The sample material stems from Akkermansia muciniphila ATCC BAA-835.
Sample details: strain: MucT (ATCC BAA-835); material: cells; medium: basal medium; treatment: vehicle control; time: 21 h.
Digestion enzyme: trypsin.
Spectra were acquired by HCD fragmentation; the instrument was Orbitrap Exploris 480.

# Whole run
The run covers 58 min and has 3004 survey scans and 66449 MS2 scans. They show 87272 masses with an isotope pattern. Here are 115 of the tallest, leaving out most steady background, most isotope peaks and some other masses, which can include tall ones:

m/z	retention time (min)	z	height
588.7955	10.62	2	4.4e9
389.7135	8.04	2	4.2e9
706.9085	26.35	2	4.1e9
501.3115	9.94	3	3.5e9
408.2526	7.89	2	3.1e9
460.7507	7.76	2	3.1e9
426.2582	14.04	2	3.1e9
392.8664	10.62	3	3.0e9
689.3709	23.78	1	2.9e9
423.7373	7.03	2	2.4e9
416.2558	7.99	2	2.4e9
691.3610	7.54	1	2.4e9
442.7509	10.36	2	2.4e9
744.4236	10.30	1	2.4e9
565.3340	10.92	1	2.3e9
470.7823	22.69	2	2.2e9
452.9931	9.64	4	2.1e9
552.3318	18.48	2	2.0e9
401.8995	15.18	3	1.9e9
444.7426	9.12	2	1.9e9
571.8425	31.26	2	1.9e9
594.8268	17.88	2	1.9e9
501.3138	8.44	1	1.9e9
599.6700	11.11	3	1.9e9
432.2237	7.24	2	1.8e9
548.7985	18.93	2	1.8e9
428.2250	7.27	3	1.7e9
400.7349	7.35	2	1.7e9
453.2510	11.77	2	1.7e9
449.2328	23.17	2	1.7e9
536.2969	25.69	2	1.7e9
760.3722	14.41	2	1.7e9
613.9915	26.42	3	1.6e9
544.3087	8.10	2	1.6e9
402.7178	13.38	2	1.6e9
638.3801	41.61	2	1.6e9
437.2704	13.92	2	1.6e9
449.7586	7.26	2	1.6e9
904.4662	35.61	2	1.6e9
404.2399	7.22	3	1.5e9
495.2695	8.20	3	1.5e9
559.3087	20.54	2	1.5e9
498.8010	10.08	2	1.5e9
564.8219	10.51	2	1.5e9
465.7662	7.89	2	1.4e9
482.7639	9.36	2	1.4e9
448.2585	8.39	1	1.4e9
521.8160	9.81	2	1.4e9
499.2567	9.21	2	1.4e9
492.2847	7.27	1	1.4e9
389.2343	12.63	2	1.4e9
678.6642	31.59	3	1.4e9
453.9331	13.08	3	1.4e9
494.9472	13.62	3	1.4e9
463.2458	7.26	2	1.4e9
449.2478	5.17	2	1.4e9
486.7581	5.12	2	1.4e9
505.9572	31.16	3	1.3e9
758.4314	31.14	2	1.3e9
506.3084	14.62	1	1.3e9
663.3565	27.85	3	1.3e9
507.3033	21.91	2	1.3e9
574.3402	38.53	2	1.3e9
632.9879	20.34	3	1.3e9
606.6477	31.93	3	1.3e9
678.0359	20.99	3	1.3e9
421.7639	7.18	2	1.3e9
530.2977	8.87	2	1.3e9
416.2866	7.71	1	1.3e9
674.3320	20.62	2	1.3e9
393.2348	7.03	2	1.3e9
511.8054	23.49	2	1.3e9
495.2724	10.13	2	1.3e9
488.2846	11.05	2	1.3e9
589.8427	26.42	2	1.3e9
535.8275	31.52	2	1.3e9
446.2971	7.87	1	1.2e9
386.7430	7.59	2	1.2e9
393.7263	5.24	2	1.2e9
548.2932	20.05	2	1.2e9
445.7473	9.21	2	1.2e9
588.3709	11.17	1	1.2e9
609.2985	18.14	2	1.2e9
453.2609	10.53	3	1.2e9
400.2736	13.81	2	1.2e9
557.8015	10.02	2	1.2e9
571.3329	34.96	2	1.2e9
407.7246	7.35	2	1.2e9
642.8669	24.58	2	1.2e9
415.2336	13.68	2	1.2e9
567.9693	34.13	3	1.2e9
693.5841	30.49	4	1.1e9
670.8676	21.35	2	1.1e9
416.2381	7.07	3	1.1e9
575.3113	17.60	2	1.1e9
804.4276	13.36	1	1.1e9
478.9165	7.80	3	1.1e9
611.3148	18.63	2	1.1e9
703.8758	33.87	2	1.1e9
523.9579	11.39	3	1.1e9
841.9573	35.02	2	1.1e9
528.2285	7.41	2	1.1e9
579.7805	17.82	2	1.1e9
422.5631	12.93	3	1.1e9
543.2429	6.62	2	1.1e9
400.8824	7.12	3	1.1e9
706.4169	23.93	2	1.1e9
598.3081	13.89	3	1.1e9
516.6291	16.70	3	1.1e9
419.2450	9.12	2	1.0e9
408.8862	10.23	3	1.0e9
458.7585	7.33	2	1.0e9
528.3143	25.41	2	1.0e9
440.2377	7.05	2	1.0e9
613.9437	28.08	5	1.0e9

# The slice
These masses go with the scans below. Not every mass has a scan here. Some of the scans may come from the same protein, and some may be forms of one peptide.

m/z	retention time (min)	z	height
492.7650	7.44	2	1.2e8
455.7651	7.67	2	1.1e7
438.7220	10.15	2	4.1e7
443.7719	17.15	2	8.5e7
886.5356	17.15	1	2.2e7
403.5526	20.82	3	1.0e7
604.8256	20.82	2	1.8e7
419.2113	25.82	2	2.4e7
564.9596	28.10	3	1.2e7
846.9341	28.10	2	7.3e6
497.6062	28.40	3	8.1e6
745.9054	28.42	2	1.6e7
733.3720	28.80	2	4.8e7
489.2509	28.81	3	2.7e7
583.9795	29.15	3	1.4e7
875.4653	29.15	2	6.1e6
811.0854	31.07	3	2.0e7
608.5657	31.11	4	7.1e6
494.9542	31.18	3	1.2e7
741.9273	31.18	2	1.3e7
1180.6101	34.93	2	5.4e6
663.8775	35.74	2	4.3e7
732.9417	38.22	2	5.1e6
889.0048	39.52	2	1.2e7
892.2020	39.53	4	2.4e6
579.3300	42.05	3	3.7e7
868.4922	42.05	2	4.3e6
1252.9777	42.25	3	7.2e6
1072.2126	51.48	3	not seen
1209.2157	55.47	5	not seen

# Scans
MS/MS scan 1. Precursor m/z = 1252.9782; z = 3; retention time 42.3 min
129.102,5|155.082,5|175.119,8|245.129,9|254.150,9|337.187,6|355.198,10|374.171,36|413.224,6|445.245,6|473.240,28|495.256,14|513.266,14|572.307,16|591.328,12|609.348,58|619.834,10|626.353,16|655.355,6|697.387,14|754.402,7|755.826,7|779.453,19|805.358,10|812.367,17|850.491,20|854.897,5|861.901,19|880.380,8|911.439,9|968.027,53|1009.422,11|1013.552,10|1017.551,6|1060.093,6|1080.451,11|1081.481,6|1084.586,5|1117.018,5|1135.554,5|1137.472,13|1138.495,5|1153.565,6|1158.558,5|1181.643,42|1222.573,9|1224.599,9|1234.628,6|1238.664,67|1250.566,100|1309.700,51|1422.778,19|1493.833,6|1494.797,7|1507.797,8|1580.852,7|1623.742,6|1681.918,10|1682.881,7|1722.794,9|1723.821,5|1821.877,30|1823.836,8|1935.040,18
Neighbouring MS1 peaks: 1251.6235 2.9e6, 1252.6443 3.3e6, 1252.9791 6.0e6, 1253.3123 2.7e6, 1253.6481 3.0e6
Peak assignments: {"y1": 175.119, "y3": 413.224, "y5": 609.348, "y7": 779.453, "y8": 850.491, "y9": 1013.552, "y10": 1084.586, "y11": 1181.643, "y11^2+": 591.328, "y12": 1238.664, "y12^2+": 619.834, "y13": 1309.700, "y13^2+": 655.355, "y14": 1422.778, "y15": 1493.833, "y16": 1580.852, "y17": 1681.918, "y20": 1935.040, "y20^2+": 968.027, "y21^2+": 1017.551, "b9": 880.380, "b10": 1009.422, "b11": 1080.451, "b12": 1137.472, "b13": 1250.566, "b16": 1623.742, "b16^2+": 812.367, "b17": 1722.794, "b17^2+": 861.901, "b18": 1821.877, "b18^2+": 911.439, "b24-H2O^2+": 1158.558, "a13": 1222.573, "PG internal": 155.082, "PF internal": 245.129, "VPG internal": 254.150, "PGVT internal": 355.198, "PFE internal": 374.171, "PFEV internal": 473.240, "PGVTSA internal": 513.266, "PFEVV internal": 572.307}
Likeliest peptide: GGEEADALHEAGIPFEVVPGVTSAIAGPAYAGIPVTHR at M+1 [0.99]
Source protein: uroporphyrinogen-III C-methyltransferase (Amuc_0896, B2UQJ4)

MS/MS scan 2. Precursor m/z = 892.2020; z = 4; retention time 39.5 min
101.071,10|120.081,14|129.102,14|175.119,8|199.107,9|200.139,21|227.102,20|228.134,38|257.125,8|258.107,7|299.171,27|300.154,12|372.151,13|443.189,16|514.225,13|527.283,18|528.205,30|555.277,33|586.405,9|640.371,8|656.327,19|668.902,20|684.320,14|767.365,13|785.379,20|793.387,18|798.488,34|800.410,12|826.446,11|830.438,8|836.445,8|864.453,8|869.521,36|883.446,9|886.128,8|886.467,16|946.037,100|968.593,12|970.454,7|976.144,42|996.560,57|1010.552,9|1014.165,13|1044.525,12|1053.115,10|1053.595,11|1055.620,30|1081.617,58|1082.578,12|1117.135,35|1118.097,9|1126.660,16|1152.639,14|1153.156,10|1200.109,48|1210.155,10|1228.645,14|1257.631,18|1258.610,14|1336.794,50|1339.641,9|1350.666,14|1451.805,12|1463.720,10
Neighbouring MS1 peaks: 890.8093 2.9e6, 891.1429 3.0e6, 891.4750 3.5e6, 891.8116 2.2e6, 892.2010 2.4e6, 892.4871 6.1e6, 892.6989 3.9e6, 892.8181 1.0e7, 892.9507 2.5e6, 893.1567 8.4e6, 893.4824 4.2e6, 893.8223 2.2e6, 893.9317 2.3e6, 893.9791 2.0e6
Peak assignments: no ion series assigned
Likeliest peptide: no confident match
Several fragments fit a peptide of similar m/z: AGQDAAGLTPAASLDPLASVAPDLVAKR (3+), giving y1 175.119, b3 257.125, b4 372.151, b5 443.189, b6 514.225, y5 586.405, b9 785.379, y7 798.488, y8 869.521, y9 968.593, y10 1055.620, y11 1126.660, y13 1336.794, b15 1339.641

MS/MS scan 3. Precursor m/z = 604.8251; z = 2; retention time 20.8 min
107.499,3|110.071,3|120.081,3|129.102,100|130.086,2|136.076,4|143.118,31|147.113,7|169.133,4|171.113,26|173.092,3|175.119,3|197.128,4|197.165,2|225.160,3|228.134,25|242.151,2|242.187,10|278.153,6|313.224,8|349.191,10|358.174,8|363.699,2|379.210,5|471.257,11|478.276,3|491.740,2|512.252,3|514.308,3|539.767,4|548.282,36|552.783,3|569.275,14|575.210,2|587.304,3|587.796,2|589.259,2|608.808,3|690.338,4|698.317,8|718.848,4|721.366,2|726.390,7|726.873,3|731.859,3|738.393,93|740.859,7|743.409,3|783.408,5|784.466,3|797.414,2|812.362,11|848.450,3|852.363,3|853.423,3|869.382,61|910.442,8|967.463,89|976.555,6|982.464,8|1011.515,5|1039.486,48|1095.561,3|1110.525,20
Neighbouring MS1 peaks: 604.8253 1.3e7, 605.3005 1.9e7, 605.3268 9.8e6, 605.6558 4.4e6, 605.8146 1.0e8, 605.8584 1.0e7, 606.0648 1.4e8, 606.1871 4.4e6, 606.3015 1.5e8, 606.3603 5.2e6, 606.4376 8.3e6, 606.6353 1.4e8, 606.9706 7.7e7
Peak assignments: {"y1": 175.119, "y3": 379.210, "y4": 478.276, "y6": 738.393, "y7": 853.423, "y8": 910.442, "y9": 967.463, "y10": 1095.561, "y10^2+": 548.282, "b2": 242.187, "b5": 471.257, "y6-NH3": 721.366, "y10-NH3^2+": 539.767, "b2-NH3": 225.160, "KGGD internal": 358.174, "imm F": 120.081, "imm Y": 136.076}
Likeliest peptide: LKGGDPYVFGR [0.99]
Source protein: uroporphyrinogen-III C-methyltransferase (Amuc_0896, B2UQJ4)
Probably co-isolated: VAGLGNEGYAMK (2+), giving y1 147.113, b2 171.113, b3 228.134, y2 278.153, y3 349.191, y4 512.252, y5 569.275, y6 698.317, y7 812.362, y8 869.382, y9 982.464, y10 1039.486, y11 1110.525

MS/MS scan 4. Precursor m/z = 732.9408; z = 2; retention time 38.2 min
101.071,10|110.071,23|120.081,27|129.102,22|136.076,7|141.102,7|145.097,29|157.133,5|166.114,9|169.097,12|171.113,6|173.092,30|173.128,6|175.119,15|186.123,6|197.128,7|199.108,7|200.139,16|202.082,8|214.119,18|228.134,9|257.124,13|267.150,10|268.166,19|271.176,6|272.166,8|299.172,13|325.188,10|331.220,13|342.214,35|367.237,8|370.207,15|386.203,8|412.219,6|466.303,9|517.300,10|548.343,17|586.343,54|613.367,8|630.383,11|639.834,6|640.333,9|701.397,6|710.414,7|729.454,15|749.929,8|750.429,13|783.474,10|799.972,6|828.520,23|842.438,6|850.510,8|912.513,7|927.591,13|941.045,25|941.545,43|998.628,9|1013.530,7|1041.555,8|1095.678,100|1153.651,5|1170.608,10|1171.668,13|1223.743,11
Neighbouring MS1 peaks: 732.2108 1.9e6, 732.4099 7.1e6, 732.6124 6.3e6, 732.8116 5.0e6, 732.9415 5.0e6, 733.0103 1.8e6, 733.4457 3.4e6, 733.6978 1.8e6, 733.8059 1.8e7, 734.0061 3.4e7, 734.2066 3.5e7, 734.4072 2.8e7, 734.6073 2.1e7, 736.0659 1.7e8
Peak assignments: {"y5": 517.300, "y6": 630.383, "y7": 729.454, "y8": 828.520, "y9": 927.591, "y10": 998.628, "y11": 1095.678, "y11^2+": 548.343, "y13": 1223.743, "b4": 299.172, "b5": 370.207, "y1-H2O": 129.102, "a2": 101.071, "a4": 271.176, "a5": 342.214, "GLG internal": 228.134, "PAV internal": 268.166, "PAVV internal": 367.237, "PAVVV internal": 466.303}
Likeliest peptide: AGLGAPAVVVIGDVVK [0.99]
Source protein: uroporphyrinogen-III C-methyltransferase (Amuc_0896, B2UQJ4)

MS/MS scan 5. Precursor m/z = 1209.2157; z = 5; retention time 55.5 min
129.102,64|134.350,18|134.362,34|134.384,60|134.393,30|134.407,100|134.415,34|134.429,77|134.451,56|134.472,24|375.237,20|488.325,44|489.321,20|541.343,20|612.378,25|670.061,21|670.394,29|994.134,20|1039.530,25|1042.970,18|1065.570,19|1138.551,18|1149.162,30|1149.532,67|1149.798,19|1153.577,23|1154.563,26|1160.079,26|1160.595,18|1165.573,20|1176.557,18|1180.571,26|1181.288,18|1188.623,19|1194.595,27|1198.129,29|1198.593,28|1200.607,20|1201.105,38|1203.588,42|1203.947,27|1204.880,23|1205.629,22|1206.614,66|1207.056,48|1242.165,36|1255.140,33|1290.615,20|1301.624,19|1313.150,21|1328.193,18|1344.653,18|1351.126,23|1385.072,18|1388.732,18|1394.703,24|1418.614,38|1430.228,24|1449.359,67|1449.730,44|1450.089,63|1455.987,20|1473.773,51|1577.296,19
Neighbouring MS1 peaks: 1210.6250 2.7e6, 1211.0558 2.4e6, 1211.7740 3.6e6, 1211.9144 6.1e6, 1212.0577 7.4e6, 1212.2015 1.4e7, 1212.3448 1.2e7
Peak assignments: no ion series assigned
Likeliest peptide: not identified

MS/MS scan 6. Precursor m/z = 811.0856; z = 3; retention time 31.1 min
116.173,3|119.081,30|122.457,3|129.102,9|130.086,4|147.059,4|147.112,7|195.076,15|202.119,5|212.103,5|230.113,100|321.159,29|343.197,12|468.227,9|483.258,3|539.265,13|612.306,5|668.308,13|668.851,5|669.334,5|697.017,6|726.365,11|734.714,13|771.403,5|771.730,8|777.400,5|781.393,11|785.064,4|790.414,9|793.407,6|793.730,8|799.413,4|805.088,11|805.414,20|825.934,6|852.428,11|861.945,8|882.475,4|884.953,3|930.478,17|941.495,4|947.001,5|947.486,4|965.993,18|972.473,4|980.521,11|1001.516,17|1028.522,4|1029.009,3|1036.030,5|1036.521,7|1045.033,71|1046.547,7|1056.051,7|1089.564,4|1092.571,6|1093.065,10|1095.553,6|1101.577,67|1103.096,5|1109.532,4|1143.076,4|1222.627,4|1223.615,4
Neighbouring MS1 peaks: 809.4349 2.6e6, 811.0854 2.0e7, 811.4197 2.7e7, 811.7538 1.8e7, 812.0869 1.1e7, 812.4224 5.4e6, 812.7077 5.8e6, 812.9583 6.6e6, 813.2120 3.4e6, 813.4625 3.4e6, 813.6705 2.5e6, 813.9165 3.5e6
Peak assignments: {"y1": 147.112, "y2": 321.159, "y3": 468.227, "y4": 539.265, "y5": 668.308, "y6": 781.393, "y7": 852.428, "y8": 980.521, "y14^2+": 861.945, "y15^2+": 930.478, "y16^2+": 965.993, "y17^2+": 1001.516, "y18^2+": 1045.033, "y18^3+": 697.017, "y19^2+": 1101.577, "y19^3+": 734.714, "y20^3+": 777.400, "b2": 230.113, "b3": 343.197, "b10": 1095.553, "b11": 1223.615, "b11^2+": 612.306, "b12^2+": 668.851, "b13^2+": 726.365, "b14^2+": 790.414, "b15^2+": 825.934, "b16^2+": 882.475, "b17^2+": 947.001, "b19^2+": 1056.051, "b20^2+": 1143.076, "y1-H2O": 129.102, "y1-NH3": 130.086, "y18-H2O^2+": 1036.030, "y18-NH3^2+": 1036.521, "y19-H2O^2+": 1092.571, "y19-NH3^2+": 1093.065, "b2-H2O": 212.103, "b5-H2O": 483.258, "a2": 202.119, "p-H2O^3+": 805.088, "p-NH3^3+": 805.414}
Likeliest peptide: TQISAAHTREQLDKAIEAFC(pam)K [0.90]
Source protein: 2-amino-3-ketobutyrate coenzyme A ligase (kbl, B2ULD3)

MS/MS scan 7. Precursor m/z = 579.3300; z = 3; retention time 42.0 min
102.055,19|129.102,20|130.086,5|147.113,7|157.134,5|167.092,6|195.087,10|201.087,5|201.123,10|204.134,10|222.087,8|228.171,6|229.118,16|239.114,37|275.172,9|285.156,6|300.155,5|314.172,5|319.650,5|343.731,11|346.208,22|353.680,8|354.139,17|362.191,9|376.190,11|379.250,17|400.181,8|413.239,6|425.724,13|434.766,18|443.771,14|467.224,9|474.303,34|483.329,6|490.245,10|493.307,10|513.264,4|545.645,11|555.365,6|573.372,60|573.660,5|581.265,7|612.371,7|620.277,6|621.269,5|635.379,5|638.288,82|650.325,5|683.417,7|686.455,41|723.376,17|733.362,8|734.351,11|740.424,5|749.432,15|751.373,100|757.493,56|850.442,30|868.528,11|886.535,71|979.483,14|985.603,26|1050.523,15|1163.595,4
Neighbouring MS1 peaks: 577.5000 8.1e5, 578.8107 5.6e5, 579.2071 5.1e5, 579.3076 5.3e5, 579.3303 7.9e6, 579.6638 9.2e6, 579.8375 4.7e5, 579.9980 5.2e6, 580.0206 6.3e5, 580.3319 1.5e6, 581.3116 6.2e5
Peak assignments: {"y1": 147.113, "y2": 204.134, "y3": 275.172, "y4": 346.208, "y5": 474.303, "y6": 573.372, "y7": 686.455, "y7^2+": 343.731, "y8": 757.493, "y8^2+": 379.250, "y9": 886.535, "y9^2+": 443.771, "y10": 985.603, "y10^2+": 493.307, "y13^2+": 635.379, "y15^2+": 749.432, "y16^3+": 545.645, "b2": 239.114, "b3": 354.139, "b4": 467.224, "b5": 581.265, "b6": 638.288, "b6^2+": 319.650, "b7": 751.373, "b7^2+": 376.190, "b8": 850.442, "b8^2+": 425.724, "b9": 979.483, "b9^2+": 490.245, "b10": 1050.523, "b11": 1163.595, "y1-H2O": 129.102, "y1-NH3": 130.086, "y9-H2O": 868.528, "y9-H2O^2+": 434.766, "y15-H2O^2+": 740.424, "b6-H2O": 620.277, "b7-H2O": 733.362, "b7-NH3": 734.351, "a7": 723.376, "EA internal": 201.087, "DI-CO internal": 201.123, "VK internal": 228.171, "DI internal": 229.118, "ING internal": 285.156, "VEA internal": 300.155, "EAI internal": 314.172, "DING internal": 400.181, "LVEA internal": 413.239, "imm E": 102.055}
Likeliest peptide: THDINGLVEAIVKAAGK [0.99]
Source protein: uroporphyrinogen-III C-methyltransferase (Amuc_0896, B2UQJ4)

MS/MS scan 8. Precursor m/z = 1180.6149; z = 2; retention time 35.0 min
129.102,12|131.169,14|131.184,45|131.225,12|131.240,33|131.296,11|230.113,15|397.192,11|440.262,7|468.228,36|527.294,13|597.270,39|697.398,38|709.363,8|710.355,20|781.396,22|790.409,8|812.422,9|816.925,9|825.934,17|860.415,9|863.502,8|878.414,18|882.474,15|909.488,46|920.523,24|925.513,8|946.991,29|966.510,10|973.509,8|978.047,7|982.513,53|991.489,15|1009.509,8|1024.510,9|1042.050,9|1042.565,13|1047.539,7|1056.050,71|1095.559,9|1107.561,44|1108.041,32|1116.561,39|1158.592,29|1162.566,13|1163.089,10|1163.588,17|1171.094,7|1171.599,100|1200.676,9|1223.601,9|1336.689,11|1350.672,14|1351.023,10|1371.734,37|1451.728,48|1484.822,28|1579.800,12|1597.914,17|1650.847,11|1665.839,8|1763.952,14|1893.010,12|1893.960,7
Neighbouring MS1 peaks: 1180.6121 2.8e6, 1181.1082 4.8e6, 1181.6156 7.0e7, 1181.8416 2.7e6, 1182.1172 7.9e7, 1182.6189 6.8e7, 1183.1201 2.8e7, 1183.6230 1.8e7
Compared with scan 6, this peptide measures about 71.02 Da lighter. Recurring here: that scan's b2, b10, b11, b14^2+, b15^2+, b16^2+, b17^2+ and b19^2+. Shifted by that mass, divided by the ion's charge: that scan's b20^2+ to 1107.561, y7 to 781.396, y8 to 909.488, y18^2+ to 1009.509.
Peak assignments: {"y3": 397.192, "y4": 468.228, "y5": 597.270, "y6": 710.355, "y7": 781.396, "y8": 909.488, "y9": 1024.510, "y18^2+": 1009.509, "b2": 230.113, "b7": 709.363, "b9": 966.510, "b10": 1095.559, "b11": 1223.601, "b12": 1336.689, "b13": 1451.728, "b14": 1579.800, "b14^2+": 790.409, "b15": 1650.847, "b15^2+": 825.934, "b16": 1763.952, "b16^2+": 882.474, "b17": 1893.010, "b17^2+": 946.991, "b18^2+": 982.513, "b19^2+": 1056.050, "b20^2+": 1107.561, "y1-H2O": 129.102, "b15-H2O^2+": 816.925, "b18-H2O^2+": 973.509, "b19-NH3^2+": 1047.539, "p-H2O^2+": 1171.599, "REQL internal": 527.294}
Likeliest peptide: TQISAAHTREQLDKAIEAFCK [0.90]
Source protein: 2-amino-3-ketobutyrate coenzyme A ligase (kbl, B2ULD3)

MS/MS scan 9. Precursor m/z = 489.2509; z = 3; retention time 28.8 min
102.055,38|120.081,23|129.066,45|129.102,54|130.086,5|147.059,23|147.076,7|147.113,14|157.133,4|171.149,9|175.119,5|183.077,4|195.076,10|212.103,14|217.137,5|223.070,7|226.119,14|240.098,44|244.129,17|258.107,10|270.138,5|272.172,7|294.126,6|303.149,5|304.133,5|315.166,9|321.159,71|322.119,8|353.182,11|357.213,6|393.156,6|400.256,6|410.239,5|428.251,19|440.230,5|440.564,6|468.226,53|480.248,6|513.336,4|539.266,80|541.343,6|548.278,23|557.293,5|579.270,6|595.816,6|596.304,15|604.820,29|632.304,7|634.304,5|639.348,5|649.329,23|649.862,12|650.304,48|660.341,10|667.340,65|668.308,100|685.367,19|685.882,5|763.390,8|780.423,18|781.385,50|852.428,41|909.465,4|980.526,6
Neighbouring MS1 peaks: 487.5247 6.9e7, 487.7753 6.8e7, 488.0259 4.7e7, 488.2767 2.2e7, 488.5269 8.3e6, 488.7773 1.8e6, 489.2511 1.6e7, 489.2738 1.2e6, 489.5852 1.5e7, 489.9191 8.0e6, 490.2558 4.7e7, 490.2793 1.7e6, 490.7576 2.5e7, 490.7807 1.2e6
Against scan 6, this peptide measures about 965.50 Da lighter. Recurring here: that scan's y1, y2, y3, y4, y5, y6, y7 and y8. Moved by the same mass: that scan's b11 to 258.107 (b2 here).
Peak assignments: {"y1": 147.113, "y2": 321.159, "y3": 468.226, "y4": 539.266, "y4^2+": 270.138, "y5": 668.308, "y6": 781.385, "y7": 852.428, "y8": 980.526, "y9^2+": 548.278, "y10^2+": 604.820, "b2": 258.107, "y1-H2O": 129.102, "y1-NH3": 130.086, "y2-H2O": 303.149, "y2-NH3": 304.133, "y5-H2O": 650.304, "y6-H2O": 763.390, "y10-H2O^2+": 595.816, "y11-NH3^2+": 660.341, "b2-H2O": 240.098, "b3-H2O": 353.182, "b5-H2O": 596.304, "b6-H2O": 667.340, "b7-H2O": 780.423, "b8-H2O": 909.465, "a1": 102.055, "DK internal": 244.129, "FC(pam)-CO internal": 294.126, "DKA internal": 315.166, "FC(pam) internal": 322.119, "LDK internal": 357.213, "AFC(pam) internal": 393.156, "LDKA internal": 428.251, "imm F": 120.081}
Likeliest peptide: EQLDKAIEAFC(pam)K [0.90]
Source protein: 2-amino-3-ketobutyrate coenzyme A ligase (kbl, B2ULD3)

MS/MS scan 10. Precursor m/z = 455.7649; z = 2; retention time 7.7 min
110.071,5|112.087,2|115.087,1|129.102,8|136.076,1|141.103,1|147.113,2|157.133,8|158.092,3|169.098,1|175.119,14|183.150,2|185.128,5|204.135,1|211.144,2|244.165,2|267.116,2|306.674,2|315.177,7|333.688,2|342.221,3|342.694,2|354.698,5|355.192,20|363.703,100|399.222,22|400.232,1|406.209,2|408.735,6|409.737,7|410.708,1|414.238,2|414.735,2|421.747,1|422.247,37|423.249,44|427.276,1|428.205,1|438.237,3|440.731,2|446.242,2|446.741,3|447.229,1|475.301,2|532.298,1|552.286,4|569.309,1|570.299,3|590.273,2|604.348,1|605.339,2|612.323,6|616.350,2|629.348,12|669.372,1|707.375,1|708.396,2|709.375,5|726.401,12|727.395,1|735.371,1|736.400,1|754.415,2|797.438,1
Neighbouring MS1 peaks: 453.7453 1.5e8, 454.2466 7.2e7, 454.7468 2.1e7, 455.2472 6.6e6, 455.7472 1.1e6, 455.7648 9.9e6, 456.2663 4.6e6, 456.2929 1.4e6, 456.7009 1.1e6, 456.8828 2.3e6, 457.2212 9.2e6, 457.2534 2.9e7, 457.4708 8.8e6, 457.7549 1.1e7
Peak assignments: {"y1": 175.119, "y4": 532.298, "y5": 629.348, "y5^2+": 315.177, "y6": 726.401, "y6^2+": 363.703, "y7": 797.438, "y7^2+": 399.222, "b2": 185.128, "y1-NH3": 158.092, "y5-NH3": 612.323, "y6-H2O": 708.396, "y6-NH3": 709.375, "y6-H2O^2+": 354.698, "y6-NH3^2+": 355.192, "a2": 157.133, "AP-CO internal": 141.103, "AP internal": 169.098, "PPSNR internal": 552.286, "imm R-NH3": 112.087}
Likeliest peptide: IAPPSNRR [0.99]
Source protein: uroporphyrinogen-III C-methyltransferase (Amuc_0896, B2UQJ4)

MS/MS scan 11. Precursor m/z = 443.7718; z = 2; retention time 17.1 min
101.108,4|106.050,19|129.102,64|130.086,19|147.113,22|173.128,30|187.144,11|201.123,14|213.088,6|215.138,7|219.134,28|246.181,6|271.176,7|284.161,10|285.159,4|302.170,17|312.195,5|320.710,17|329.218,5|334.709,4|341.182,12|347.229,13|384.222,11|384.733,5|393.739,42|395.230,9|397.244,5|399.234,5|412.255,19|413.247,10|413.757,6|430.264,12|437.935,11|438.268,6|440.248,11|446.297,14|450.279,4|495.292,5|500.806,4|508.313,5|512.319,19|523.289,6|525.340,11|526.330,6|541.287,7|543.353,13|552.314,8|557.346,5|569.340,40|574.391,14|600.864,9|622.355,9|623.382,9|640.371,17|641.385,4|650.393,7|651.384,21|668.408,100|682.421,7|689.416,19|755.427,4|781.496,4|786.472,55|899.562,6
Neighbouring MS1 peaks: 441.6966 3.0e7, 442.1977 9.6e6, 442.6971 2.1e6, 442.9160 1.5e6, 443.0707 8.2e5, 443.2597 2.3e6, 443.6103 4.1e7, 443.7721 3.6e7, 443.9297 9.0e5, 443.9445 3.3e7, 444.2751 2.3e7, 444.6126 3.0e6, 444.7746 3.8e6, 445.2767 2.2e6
Peak assignments: {"y1": 106.050, "y2": 219.134, "b4": 399.234, "b5": 512.319, "b6": 569.340, "b7": 668.408, "b7^2+": 334.709, "b8": 781.496, "y2-H2O": 201.123, "b5-NH3": 495.292, "b6-NH3": 552.314, "b7-H2O": 650.393, "b7-NH3": 651.384, "a2": 129.102, "NLGV internal": 384.222, "GKNL internal": 413.247, "imm K": 101.108}
Likeliest peptide: VGKNLGVIS [0.99]
Source protein: 2-amino-3-ketobutyrate coenzyme A ligase (kbl, B2ULD3)
Probably co-isolated: KSITLPDKVTVK (3+), giving y1 147.113, y2 246.181, b3 329.218, y3 347.229, b4 430.264, y4 446.297, b5 543.353, y5 574.391, y6 689.416, b7 755.427, y7 786.472

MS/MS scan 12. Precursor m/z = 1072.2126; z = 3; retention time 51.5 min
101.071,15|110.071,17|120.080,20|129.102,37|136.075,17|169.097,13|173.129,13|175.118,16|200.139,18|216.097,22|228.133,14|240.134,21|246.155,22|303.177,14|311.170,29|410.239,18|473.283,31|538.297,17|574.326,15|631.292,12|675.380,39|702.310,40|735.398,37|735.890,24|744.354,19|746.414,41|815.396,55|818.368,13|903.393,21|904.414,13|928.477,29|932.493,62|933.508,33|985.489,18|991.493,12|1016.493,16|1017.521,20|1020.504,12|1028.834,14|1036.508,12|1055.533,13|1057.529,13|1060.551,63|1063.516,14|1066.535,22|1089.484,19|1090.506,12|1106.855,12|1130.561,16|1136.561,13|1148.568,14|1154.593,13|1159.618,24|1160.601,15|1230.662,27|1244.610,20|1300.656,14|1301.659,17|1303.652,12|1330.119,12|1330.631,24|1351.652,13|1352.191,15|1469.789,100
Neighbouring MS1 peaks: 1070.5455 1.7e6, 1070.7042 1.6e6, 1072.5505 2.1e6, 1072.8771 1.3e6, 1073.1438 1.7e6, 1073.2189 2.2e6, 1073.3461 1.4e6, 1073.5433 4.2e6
Peak assignments: {"y1": 175.118, "y2": 303.177, "y4": 473.283, "y5": 574.326, "y6": 675.380, "y7": 746.414, "y8": 932.493, "y9": 1060.551, "y10": 1159.618, "y11": 1230.662, "y14": 1469.789, "y14^2+": 735.398, "b7": 702.310, "b8": 815.396, "b9": 928.477, "b10": 985.489, "b11": 1148.568, "b11-H2O": 1130.561, "p-NH3^3+": 1066.535, "PA internal": 169.097, "VQ-CO internal": 200.139, "VQ internal": 228.133, "PAA internal": 240.134, "PAAA internal": 311.170, "PAAAV internal": 410.239, "PAAAVQ internal": 538.297, "imm Q": 101.071, "imm Y": 136.075}
Likeliest peptide: LADVCEALIGYGQEPSVPAAAVQWATTGIQR [0.99]
Source protein: uroporphyrinogen-III C-methyltransferase (Amuc_0896, B2UQJ4)

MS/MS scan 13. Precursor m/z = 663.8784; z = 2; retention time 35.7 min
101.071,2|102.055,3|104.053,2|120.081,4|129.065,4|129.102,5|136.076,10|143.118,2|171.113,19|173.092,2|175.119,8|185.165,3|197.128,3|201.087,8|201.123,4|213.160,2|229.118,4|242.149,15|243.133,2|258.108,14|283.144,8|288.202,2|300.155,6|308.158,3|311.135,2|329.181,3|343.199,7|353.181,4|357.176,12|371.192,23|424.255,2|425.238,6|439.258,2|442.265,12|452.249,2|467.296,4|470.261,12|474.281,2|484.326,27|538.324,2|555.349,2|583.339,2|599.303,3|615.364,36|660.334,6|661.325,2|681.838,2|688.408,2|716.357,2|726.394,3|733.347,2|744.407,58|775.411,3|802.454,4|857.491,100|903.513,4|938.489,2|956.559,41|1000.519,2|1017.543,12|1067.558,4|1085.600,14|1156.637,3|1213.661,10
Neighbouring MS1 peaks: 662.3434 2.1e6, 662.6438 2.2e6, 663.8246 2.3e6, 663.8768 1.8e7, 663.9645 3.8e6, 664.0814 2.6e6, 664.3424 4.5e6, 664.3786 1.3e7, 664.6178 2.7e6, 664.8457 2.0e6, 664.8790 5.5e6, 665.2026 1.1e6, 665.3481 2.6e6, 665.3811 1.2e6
Peak assignments: {"y1": 175.119, "y2": 288.202, "y4": 484.326, "y5": 615.364, "y6": 744.407, "y7": 857.491, "y8": 956.559, "y9": 1085.600, "y10": 1156.637, "y11": 1213.661, "b2": 171.113, "b3": 242.149, "b4": 371.192, "b5": 470.261, "b6": 583.339, "y4-NH3": 467.296, "y6-H2O": 726.394, "b4-H2O": 353.181, "b5-H2O": 452.249, "a2": 143.118, "a4": 343.199, "a5": 442.265, "a6": 555.349, "GA-CO internal": 101.071, "GA internal": 129.065, "AE-CO internal": 173.092, "VL-CO internal": 185.165, "PV internal": 197.128, "AE internal": 201.087, "EV-CO internal": 201.123, "VL internal": 213.160, "EV internal": 229.118, "LE internal": 243.133, "GAE internal": 258.108, "AEV internal": 300.155, "GAEV internal": 357.176, "imm E": 102.055, "imm M": 104.053}
Likeliest peptide: LGAEVLEMPVIR [0.99]
Source protein: uroporphyrinogen-III C-methyltransferase (Amuc_0896, B2UQJ4)

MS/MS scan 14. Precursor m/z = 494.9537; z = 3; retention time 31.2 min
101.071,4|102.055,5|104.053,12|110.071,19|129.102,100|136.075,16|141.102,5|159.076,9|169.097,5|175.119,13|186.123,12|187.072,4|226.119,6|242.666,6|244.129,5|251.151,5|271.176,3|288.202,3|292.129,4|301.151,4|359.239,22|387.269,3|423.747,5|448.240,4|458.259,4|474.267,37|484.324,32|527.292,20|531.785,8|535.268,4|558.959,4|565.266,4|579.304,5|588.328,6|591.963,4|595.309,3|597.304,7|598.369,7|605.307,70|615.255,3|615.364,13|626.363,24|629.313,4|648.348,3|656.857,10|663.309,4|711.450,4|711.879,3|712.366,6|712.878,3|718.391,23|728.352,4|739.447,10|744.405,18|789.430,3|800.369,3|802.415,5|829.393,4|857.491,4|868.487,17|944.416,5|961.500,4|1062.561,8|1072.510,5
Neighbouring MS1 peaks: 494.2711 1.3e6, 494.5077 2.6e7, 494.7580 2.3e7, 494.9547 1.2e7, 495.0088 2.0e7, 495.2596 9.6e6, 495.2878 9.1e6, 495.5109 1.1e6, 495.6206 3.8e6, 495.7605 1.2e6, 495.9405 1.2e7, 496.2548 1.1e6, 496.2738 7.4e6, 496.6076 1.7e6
Relative to scan 13, this peptide measures about 156.10 Da heavier. Shared peaks include scan 13's y1, y2, y4, y5, y6 and y7. Shifted by that mass: scan 13's b4 to 527.292 (b5 here), b5 to 626.363 (b6 here), b6 to 739.447 (b7 here).
Peak assignments: {"y1": 175.119, "y2": 288.202, "y3": 387.269, "y4": 484.324, "y4^2+": 242.666, "y5": 615.364, "y6": 744.405, "y7": 857.491, "b5": 527.292, "b6": 626.363, "b7": 739.447, "b8": 868.487, "y2-NH3": 271.176, "a6": 598.369, "a7": 711.450, "imm E": 102.055, "imm M": 104.053}
Likeliest peptide: RLGAEVLEMPVIR [0.99]
Source protein: uroporphyrinogen-III C-methyltransferase (Amuc_0896, B2UQJ4)
Probably co-isolated: GKDAYQHLTDKIMDAIR (4+), giving b2 186.123, b3 301.151, y3 359.239, y4 474.267, y5 605.307, b6 663.309, y6 718.391, b7 800.369, y9 1062.561

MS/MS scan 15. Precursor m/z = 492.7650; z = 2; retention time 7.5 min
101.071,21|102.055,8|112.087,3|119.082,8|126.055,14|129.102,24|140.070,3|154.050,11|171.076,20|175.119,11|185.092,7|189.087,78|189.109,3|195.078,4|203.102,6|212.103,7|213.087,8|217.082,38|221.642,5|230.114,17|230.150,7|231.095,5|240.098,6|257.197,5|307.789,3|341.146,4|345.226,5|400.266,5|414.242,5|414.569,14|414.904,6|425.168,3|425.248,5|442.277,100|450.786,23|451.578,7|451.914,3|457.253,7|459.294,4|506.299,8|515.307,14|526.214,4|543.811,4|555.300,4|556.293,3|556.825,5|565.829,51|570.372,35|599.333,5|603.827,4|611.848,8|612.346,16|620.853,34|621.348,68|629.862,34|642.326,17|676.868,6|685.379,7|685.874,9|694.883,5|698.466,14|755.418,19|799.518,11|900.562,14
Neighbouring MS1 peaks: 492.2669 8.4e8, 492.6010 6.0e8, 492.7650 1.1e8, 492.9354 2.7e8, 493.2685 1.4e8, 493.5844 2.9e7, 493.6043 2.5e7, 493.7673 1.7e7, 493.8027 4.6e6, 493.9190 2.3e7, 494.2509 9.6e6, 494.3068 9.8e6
Peak assignments: {"y1": 175.119, "y5": 555.300, "y6": 642.326, "y7": 755.418, "b2": 230.114, "b2-H2O": 212.103, "b2-NH3": 213.087, "imm Q": 101.071, "imm R-NH3": 112.087}
Likeliest peptide: TQISAAHTR [0.90]
Source protein: 2-amino-3-ketobutyrate coenzyme A ligase (kbl, B2ULD3)
Probably co-isolated: SEQTETTKKPGLR (3+), giving b2 217.082, y3 345.226, y4 442.277, y5 570.372, y6 698.466, y7 799.518, y8 900.562

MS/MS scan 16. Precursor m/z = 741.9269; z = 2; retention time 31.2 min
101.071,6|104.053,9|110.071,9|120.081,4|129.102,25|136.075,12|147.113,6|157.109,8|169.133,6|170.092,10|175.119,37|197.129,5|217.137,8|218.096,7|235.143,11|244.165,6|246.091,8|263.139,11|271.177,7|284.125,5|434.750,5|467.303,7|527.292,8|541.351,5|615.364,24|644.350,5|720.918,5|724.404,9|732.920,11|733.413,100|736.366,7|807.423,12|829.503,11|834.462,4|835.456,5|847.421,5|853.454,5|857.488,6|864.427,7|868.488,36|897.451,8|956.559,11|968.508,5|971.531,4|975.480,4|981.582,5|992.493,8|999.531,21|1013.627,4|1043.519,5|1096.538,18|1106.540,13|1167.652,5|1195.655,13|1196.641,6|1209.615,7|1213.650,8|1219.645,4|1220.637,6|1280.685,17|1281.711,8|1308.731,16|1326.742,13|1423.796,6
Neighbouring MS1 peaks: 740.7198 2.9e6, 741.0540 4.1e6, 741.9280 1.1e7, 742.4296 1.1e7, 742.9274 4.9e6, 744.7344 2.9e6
Same neutral mass as scan 14, at another charge and at about the same time. The peaks in common include that scan's b5, b8, y1, y5 and y7.
Peak assignments: {"y1": 175.119, "y5": 615.364, "y7": 857.488, "y8": 956.559, "y11": 1213.650, "y12": 1326.742, "b5": 527.292, "b8": 868.488, "b8^2+": 434.750, "b9": 999.531, "b11": 1195.655, "b12": 1308.731, "y1-H2O": 157.109, "y2-NH3": 271.177, "y4-NH3": 467.303, "y11-NH3": 1196.641, "a9": 971.531, "a11": 1167.652, "p-H2O^2+": 732.920, "p-NH3^2+": 733.413, "PV-CO internal": 169.133, "PV internal": 197.129, "imm M": 104.053}
Likeliest peptide: RLGAEVLEMPVIR [0.99]
Source protein: uroporphyrinogen-III C-methyltransferase (Amuc_0896, B2UQJ4)

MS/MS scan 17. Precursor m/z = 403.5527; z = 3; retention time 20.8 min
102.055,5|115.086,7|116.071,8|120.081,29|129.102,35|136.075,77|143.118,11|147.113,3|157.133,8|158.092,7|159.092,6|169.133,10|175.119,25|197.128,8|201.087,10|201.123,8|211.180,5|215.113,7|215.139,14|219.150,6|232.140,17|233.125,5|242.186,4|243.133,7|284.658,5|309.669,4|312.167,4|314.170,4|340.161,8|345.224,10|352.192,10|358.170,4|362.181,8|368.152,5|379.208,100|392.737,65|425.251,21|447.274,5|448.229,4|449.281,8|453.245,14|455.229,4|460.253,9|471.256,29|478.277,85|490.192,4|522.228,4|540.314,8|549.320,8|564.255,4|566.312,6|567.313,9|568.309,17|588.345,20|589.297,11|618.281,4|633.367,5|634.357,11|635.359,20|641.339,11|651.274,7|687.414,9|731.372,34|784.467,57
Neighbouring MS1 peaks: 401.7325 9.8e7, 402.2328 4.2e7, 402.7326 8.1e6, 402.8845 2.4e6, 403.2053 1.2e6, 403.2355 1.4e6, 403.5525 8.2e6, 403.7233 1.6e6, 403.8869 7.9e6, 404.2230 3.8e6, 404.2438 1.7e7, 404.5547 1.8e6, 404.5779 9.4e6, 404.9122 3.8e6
The same neutral mass as scan 3, in a different charge state and at about the same time. The peaks in common include that scan's b2, b5, y1, y3 and y4.
Peak assignments: {"y1": 175.119, "y2": 232.140, "y3": 379.208, "y4": 478.277, "y5": 641.339, "b2": 242.186, "b5": 471.256, "b6": 568.309, "b6^2+": 284.658, "b7": 731.372, "y1-NH3": 158.092, "y2-NH3": 215.113, "y3-NH3": 362.181, "b5-H2O": 453.245, "a6": 540.314, "KGGD internal": 358.170, "imm F": 120.081, "imm Y": 136.075}
Likeliest peptide: LKGGDPYVFGR [0.98]
Source protein: uroporphyrinogen-III C-methyltransferase (Amuc_0896, B2UQJ4)
Probably co-isolated: LEAIPVKDGLR (3+), giving b2 243.133, b3 314.170, y3 345.224, y4 460.253, y5 588.345, y6 687.414, y7 784.467

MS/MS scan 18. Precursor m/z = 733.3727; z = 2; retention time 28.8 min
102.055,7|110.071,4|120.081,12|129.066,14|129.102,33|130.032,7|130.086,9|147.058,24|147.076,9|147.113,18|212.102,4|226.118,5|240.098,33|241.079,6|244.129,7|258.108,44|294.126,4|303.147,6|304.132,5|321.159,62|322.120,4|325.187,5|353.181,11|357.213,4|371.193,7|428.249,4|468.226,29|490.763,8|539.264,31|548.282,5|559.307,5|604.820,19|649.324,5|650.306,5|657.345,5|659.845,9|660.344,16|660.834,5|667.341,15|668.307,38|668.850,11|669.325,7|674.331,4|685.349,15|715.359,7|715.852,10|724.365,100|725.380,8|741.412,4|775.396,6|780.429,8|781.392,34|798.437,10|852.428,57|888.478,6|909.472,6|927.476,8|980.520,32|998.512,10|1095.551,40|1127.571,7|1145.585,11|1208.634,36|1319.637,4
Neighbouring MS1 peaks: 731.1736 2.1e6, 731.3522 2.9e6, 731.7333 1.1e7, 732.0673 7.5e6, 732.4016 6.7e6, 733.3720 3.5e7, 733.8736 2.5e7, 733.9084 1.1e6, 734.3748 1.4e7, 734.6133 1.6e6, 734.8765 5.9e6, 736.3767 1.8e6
The same neutral mass as scan 9, at another charge and at about the same time. Shared peaks include scan 9's y3, y4, y5, y6, y7, y8, y9^2+ and y10^2+.
Peak assignments: {"y1": 147.113, "y2": 321.159, "y3": 468.226, "y4": 539.264, "y5": 668.307, "y6": 781.392, "y7": 852.428, "y8": 980.520, "y8^2+": 490.763, "y9": 1095.551, "y9^2+": 548.282, "y10": 1208.634, "y10^2+": 604.820, "y11^2+": 668.850, "b2": 258.108, "b3": 371.193, "b6": 685.349, "b7": 798.437, "b8": 927.476, "b9": 998.512, "b10": 1145.585, "b11": 1319.637, "y1-H2O": 129.102, "y1-NH3": 130.086, "y2-H2O": 303.147, "y2-NH3": 304.132, "y11-H2O^2+": 659.845, "y11-NH3^2+": 660.344, "b2-H2O": 240.098, "b2-NH3": 241.079, "b3-H2O": 353.181, "b6-H2O": 667.341, "b7-H2O": 780.429, "b8-H2O": 909.472, "b10-H2O": 1127.571, "a1": 102.055, "p-H2O^2+": 724.365, "DK internal": 244.129, "FC(pam)-CO internal": 294.126, "FC(pam) internal": 322.120, "LDK internal": 357.213, "LDKA internal": 428.249, "imm F": 120.081}
Likeliest peptide: EQLDKAIEAFC(pam)K [0.90]
Source protein: 2-amino-3-ketobutyrate coenzyme A ligase (kbl, B2ULD3)

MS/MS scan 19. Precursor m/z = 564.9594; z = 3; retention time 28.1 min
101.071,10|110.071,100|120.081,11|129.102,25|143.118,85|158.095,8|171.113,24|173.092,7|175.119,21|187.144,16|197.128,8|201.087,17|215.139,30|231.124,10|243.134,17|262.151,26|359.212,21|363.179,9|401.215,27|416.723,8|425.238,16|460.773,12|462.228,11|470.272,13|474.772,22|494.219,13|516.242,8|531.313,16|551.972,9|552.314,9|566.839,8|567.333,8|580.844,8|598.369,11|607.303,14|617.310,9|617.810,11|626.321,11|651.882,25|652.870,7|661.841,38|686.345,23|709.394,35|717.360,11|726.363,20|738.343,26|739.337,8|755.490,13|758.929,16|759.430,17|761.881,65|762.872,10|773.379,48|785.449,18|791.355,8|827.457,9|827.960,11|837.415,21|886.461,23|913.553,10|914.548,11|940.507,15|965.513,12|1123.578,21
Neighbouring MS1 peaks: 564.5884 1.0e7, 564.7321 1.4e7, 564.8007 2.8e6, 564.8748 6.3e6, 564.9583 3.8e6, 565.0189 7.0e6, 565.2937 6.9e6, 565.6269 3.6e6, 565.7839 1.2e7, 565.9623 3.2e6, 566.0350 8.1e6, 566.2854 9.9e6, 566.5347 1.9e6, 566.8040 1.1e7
Peak assignments: {"y1": 175.119, "y3": 363.179, "y4": 494.219, "y5": 607.303, "y6": 738.343, "y7": 837.415, "y8": 965.513, "y10": 1123.578, "y11^2+": 626.321, "y12^2+": 661.841, "y13^2+": 726.363, "y14^2+": 761.881, "b2": 171.113, "y1-NH3": 158.095, "y11-NH3^2+": 617.810, "y13-H2O^2+": 717.360, "a2": 143.118, "KVM internal": 359.212, "imm Q": 101.071}
Likeliest peptide: GIAEAQGTKVMLMGMR [0.99]
Source protein: uroporphyrinogen-III C-methyltransferase (Amuc_0896, B2UQJ4)

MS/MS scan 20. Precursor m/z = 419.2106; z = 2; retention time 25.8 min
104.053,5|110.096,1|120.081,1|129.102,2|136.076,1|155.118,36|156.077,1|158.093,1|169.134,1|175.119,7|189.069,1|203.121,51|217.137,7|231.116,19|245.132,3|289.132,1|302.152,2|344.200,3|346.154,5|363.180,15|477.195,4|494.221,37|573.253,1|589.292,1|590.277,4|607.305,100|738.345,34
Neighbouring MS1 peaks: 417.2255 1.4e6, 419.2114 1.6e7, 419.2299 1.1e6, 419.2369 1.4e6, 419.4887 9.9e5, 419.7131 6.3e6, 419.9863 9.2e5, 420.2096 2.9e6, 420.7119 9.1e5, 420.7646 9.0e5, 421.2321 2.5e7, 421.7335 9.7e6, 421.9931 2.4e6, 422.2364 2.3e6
Compared with scan 19, the neutral mass is about 855.45 Da lighter. Shared peaks include scan 19's y1, y3, y4, y5 and y6.
Peak assignments: {"y1": 175.119, "y3": 363.180, "y4": 494.221, "y5": 607.305, "y6": 738.345, "b2": 231.116, "b3": 344.200, "y1-NH3": 158.093, "y2-NH3": 289.132, "y3-NH3": 346.154, "y4-NH3": 477.195, "y5-NH3": 590.277, "a2": 203.121, "MG internal": 189.069, "ML-CO internal": 217.137, "ML internal": 245.132, "LMG internal": 302.152, "imm M": 104.053}
Likeliest peptide: VMLMGMR [0.99]
Source protein: uroporphyrinogen-III C-methyltransferase (Amuc_0896, B2UQJ4)

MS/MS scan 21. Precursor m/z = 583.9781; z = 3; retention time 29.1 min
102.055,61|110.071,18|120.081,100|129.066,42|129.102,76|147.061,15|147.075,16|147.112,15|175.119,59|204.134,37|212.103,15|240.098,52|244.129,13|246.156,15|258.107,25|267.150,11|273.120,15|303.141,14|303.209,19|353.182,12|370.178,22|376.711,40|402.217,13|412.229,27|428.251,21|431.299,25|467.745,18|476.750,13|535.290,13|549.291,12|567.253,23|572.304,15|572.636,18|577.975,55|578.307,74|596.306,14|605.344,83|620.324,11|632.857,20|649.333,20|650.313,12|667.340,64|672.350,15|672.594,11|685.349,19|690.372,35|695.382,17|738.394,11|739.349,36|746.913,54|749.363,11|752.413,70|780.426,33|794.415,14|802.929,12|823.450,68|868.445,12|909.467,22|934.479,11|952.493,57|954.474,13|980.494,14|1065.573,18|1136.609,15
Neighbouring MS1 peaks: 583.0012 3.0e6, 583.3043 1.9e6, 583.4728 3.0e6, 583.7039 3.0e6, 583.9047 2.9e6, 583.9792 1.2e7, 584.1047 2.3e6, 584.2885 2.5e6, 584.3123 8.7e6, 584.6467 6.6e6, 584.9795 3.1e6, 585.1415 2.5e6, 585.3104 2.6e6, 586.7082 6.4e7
Compared with scan 9, this peptide measures about 284.18 Da heavier. The peaks in common include scan 9's b2 and y1. Shifted by that mass, divided by the ion's charge: scan 9's y2 to 605.344 (y5 here), y3 to 752.413 (y6 here), y4 to 823.450 (y7 here), y4^2+ to 412.229 (y7^2+ here), y5 to 952.493 (y8 here).
Peak assignments: {"y1": 147.112, "y2": 204.134, "y4": 431.299, "y5": 605.344, "y6": 752.413, "y6^2+": 376.711, "y7": 823.450, "y7^2+": 412.229, "y8": 952.493, "y8^2+": 476.750, "y9": 1065.573, "y10": 1136.609, "y11^2+": 632.857, "y12^2+": 690.372, "y13^2+": 746.913, "b2": 258.107, "b6": 685.349, "y1-H2O": 129.102, "y8-H2O": 934.479, "y8-H2O^2+": 467.745, "y13-NH3^2+": 738.394, "b2-H2O": 240.098, "b3-H2O": 353.182, "b5-H2O": 596.306, "b6-H2O": 667.340, "b7-H2O": 780.426, "b8-H2O": 909.467, "b9-H2O": 980.494, "a1": 102.055, "p-H2O^3+": 577.975, "p-NH3^3+": 578.307, "DK internal": 244.129, "C(pam)KV internal": 402.217, "LDKA internal": 428.251, "imm F": 120.081}
Likeliest peptide: EQLDKAIEAFC(pam)KVGK [0.90]
Source protein: 2-amino-3-ketobutyrate coenzyme A ligase (kbl, B2ULD3)

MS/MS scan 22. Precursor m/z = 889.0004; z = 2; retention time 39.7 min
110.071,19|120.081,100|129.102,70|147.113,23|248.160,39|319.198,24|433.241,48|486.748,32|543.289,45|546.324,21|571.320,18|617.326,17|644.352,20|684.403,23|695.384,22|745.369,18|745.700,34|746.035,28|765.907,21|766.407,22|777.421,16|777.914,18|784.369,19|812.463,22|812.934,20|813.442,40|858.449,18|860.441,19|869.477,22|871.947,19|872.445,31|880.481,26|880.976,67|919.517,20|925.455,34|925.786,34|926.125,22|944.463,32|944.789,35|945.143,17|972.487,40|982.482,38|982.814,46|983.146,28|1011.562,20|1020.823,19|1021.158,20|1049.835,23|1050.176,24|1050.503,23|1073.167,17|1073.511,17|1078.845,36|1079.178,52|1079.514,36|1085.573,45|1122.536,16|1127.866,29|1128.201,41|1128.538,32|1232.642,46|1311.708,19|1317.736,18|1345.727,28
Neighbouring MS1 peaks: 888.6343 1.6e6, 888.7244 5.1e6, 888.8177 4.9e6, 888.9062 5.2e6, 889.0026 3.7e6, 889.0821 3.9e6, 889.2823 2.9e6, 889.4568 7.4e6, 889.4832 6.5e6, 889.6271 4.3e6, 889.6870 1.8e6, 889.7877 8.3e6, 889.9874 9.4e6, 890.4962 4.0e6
Peak assignments: no ion series assigned
Likeliest peptide: none found

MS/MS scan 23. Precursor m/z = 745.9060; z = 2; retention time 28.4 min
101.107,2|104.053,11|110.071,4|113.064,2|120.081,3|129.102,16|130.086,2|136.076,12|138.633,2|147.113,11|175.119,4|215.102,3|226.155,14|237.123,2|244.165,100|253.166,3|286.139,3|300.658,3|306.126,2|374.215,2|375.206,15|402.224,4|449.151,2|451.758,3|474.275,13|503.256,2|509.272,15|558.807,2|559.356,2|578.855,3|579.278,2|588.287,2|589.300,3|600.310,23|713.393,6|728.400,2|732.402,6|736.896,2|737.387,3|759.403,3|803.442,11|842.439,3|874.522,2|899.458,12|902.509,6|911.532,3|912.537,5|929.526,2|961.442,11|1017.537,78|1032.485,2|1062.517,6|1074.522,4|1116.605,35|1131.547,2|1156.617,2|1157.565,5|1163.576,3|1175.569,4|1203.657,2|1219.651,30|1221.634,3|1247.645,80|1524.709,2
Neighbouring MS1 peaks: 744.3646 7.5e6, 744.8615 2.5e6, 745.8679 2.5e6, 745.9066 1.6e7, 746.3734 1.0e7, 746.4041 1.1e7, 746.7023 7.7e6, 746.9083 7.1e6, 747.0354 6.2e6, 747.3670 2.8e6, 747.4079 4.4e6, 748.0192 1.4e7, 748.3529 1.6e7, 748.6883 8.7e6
Peak assignments: {"y1": 147.113, "y2": 244.165, "y3": 375.206, "y4": 474.275, "y5": 589.300, "y7": 759.403, "b6": 732.402, "b7": 803.442, "b7^2+": 402.224, "b8": 902.509, "b8^2+": 451.758, "b9": 1017.537, "b9^2+": 509.272, "b10": 1116.605, "b10^2+": 558.807, "b11": 1247.645, "y1-H2O": 129.102, "y1-NH3": 130.086, "y2-H2O": 226.155, "b2-NH3": 253.166, "a11": 1219.651, "p-H2O^2+": 736.896, "p-NH3^2+": 737.387, "VD internal": 215.102, "AVD internal": 286.139, "imm K": 101.107, "imm M": 104.053, "imm Y": 136.076}
Likeliest peptide: LREYGLAVDVMPK [0.99]
Source protein: uroporphyrinogen-III C-methyltransferase (Amuc_0896, B2UQJ4)
Probably co-isolated: MGDLTRASEITYGELPEAQR (3+), giving y1 175.119, y3 374.215, y4 503.256, y5 600.310, y6 713.393, y7 842.439, y8 899.458, b9 961.442, y9 1062.517, b10 1074.522, y10 1163.576, b11 1175.569, b14 1524.709

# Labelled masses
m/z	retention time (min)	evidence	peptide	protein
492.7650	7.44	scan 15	TQISAAHTR	kbl
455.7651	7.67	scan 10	IAPPSNRR	uroporphyrinogen-III C-methyltransferase (B2UQJ4)
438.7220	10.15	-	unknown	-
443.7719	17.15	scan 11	VGKNLGVIS	kbl
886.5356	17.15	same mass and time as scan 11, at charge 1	VGKNLGVIS	kbl
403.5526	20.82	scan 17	LKGGDPYVFGR	uroporphyrinogen-III C-methyltransferase (B2UQJ4)
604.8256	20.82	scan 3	LKGGDPYVFGR	uroporphyrinogen-III C-methyltransferase (B2UQJ4)
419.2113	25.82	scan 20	VMLMGMR	uroporphyrinogen-III C-methyltransferase (B2UQJ4)
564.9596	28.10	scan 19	GIAEAQGTKVMLMGMR	uroporphyrinogen-III C-methyltransferase (B2UQJ4)
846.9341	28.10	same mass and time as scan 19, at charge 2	GIAEAQGTKVMLMGMR	uroporphyrinogen-III C-methyltransferase (B2UQJ4)
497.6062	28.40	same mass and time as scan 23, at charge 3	LREYGLAVDVMPK	uroporphyrinogen-III C-methyltransferase (B2UQJ4)
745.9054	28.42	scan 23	LREYGLAVDVMPK	uroporphyrinogen-III C-methyltransferase (B2UQJ4)
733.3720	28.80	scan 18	EQLDKAIEAFC(pam)K	kbl
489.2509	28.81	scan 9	EQLDKAIEAFC(pam)K	kbl
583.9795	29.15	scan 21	EQLDKAIEAFC(pam)KVGK	kbl
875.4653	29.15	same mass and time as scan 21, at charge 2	EQLDKAIEAFC(pam)KVGK	kbl
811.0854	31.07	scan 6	TQISAAHTREQLDKAIEAFC(pam)K	kbl
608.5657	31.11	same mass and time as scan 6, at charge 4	TQISAAHTREQLDKAIEAFC(pam)K	kbl
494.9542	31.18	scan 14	RLGAEVLEMPVIR	uroporphyrinogen-III C-methyltransferase (B2UQJ4)
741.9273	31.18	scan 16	RLGAEVLEMPVIR	uroporphyrinogen-III C-methyltransferase (B2UQJ4)
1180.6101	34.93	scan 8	TQISAAHTREQLDKAIEAFCK	kbl
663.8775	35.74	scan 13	LGAEVLEMPVIR	uroporphyrinogen-III C-methyltransferase (B2UQJ4)
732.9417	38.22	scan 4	AGLGAPAVVVIGDVVK	uroporphyrinogen-III C-methyltransferase (B2UQJ4)
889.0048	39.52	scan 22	unknown	-
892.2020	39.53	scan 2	unknown	-
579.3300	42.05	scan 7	THDINGLVEAIVKAAGK	uroporphyrinogen-III C-methyltransferase (B2UQJ4)
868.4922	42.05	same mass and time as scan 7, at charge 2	THDINGLVEAIVKAAGK	uroporphyrinogen-III C-methyltransferase (B2UQJ4)
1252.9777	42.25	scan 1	GGEEADALHEAGIPFEVVPGVTSAIAGPAYAGIPVTHR at M+1	uroporphyrinogen-III C-methyltransferase (B2UQJ4)
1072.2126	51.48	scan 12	LADVCEALIGYGQEPSVPAAAVQWATTGIQR	uroporphyrinogen-III C-methyltransferase (B2UQJ4)
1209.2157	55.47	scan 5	unknown	-

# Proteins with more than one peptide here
- Scans 1, 3, 4, 7, 10, 12, 13, 14, 16, 17, 19, 20 and 23: 11 peptides of uroporphyrinogen-III C-methyltransferase (Amuc_0896, B2UQJ4). These scans cover residues 87-135, 161-176, 178-208, 224-239, 275-295, 351-363 and 490-506 of its 506 residues.
- Scans 6, 8, 9, 11, 15, 18 and 21: 5 peptides of 2-amino-3-ketobutyrate coenzyme A ligase (kbl, B2ULD3). These scans cover residues 370-399 of its 399 residues.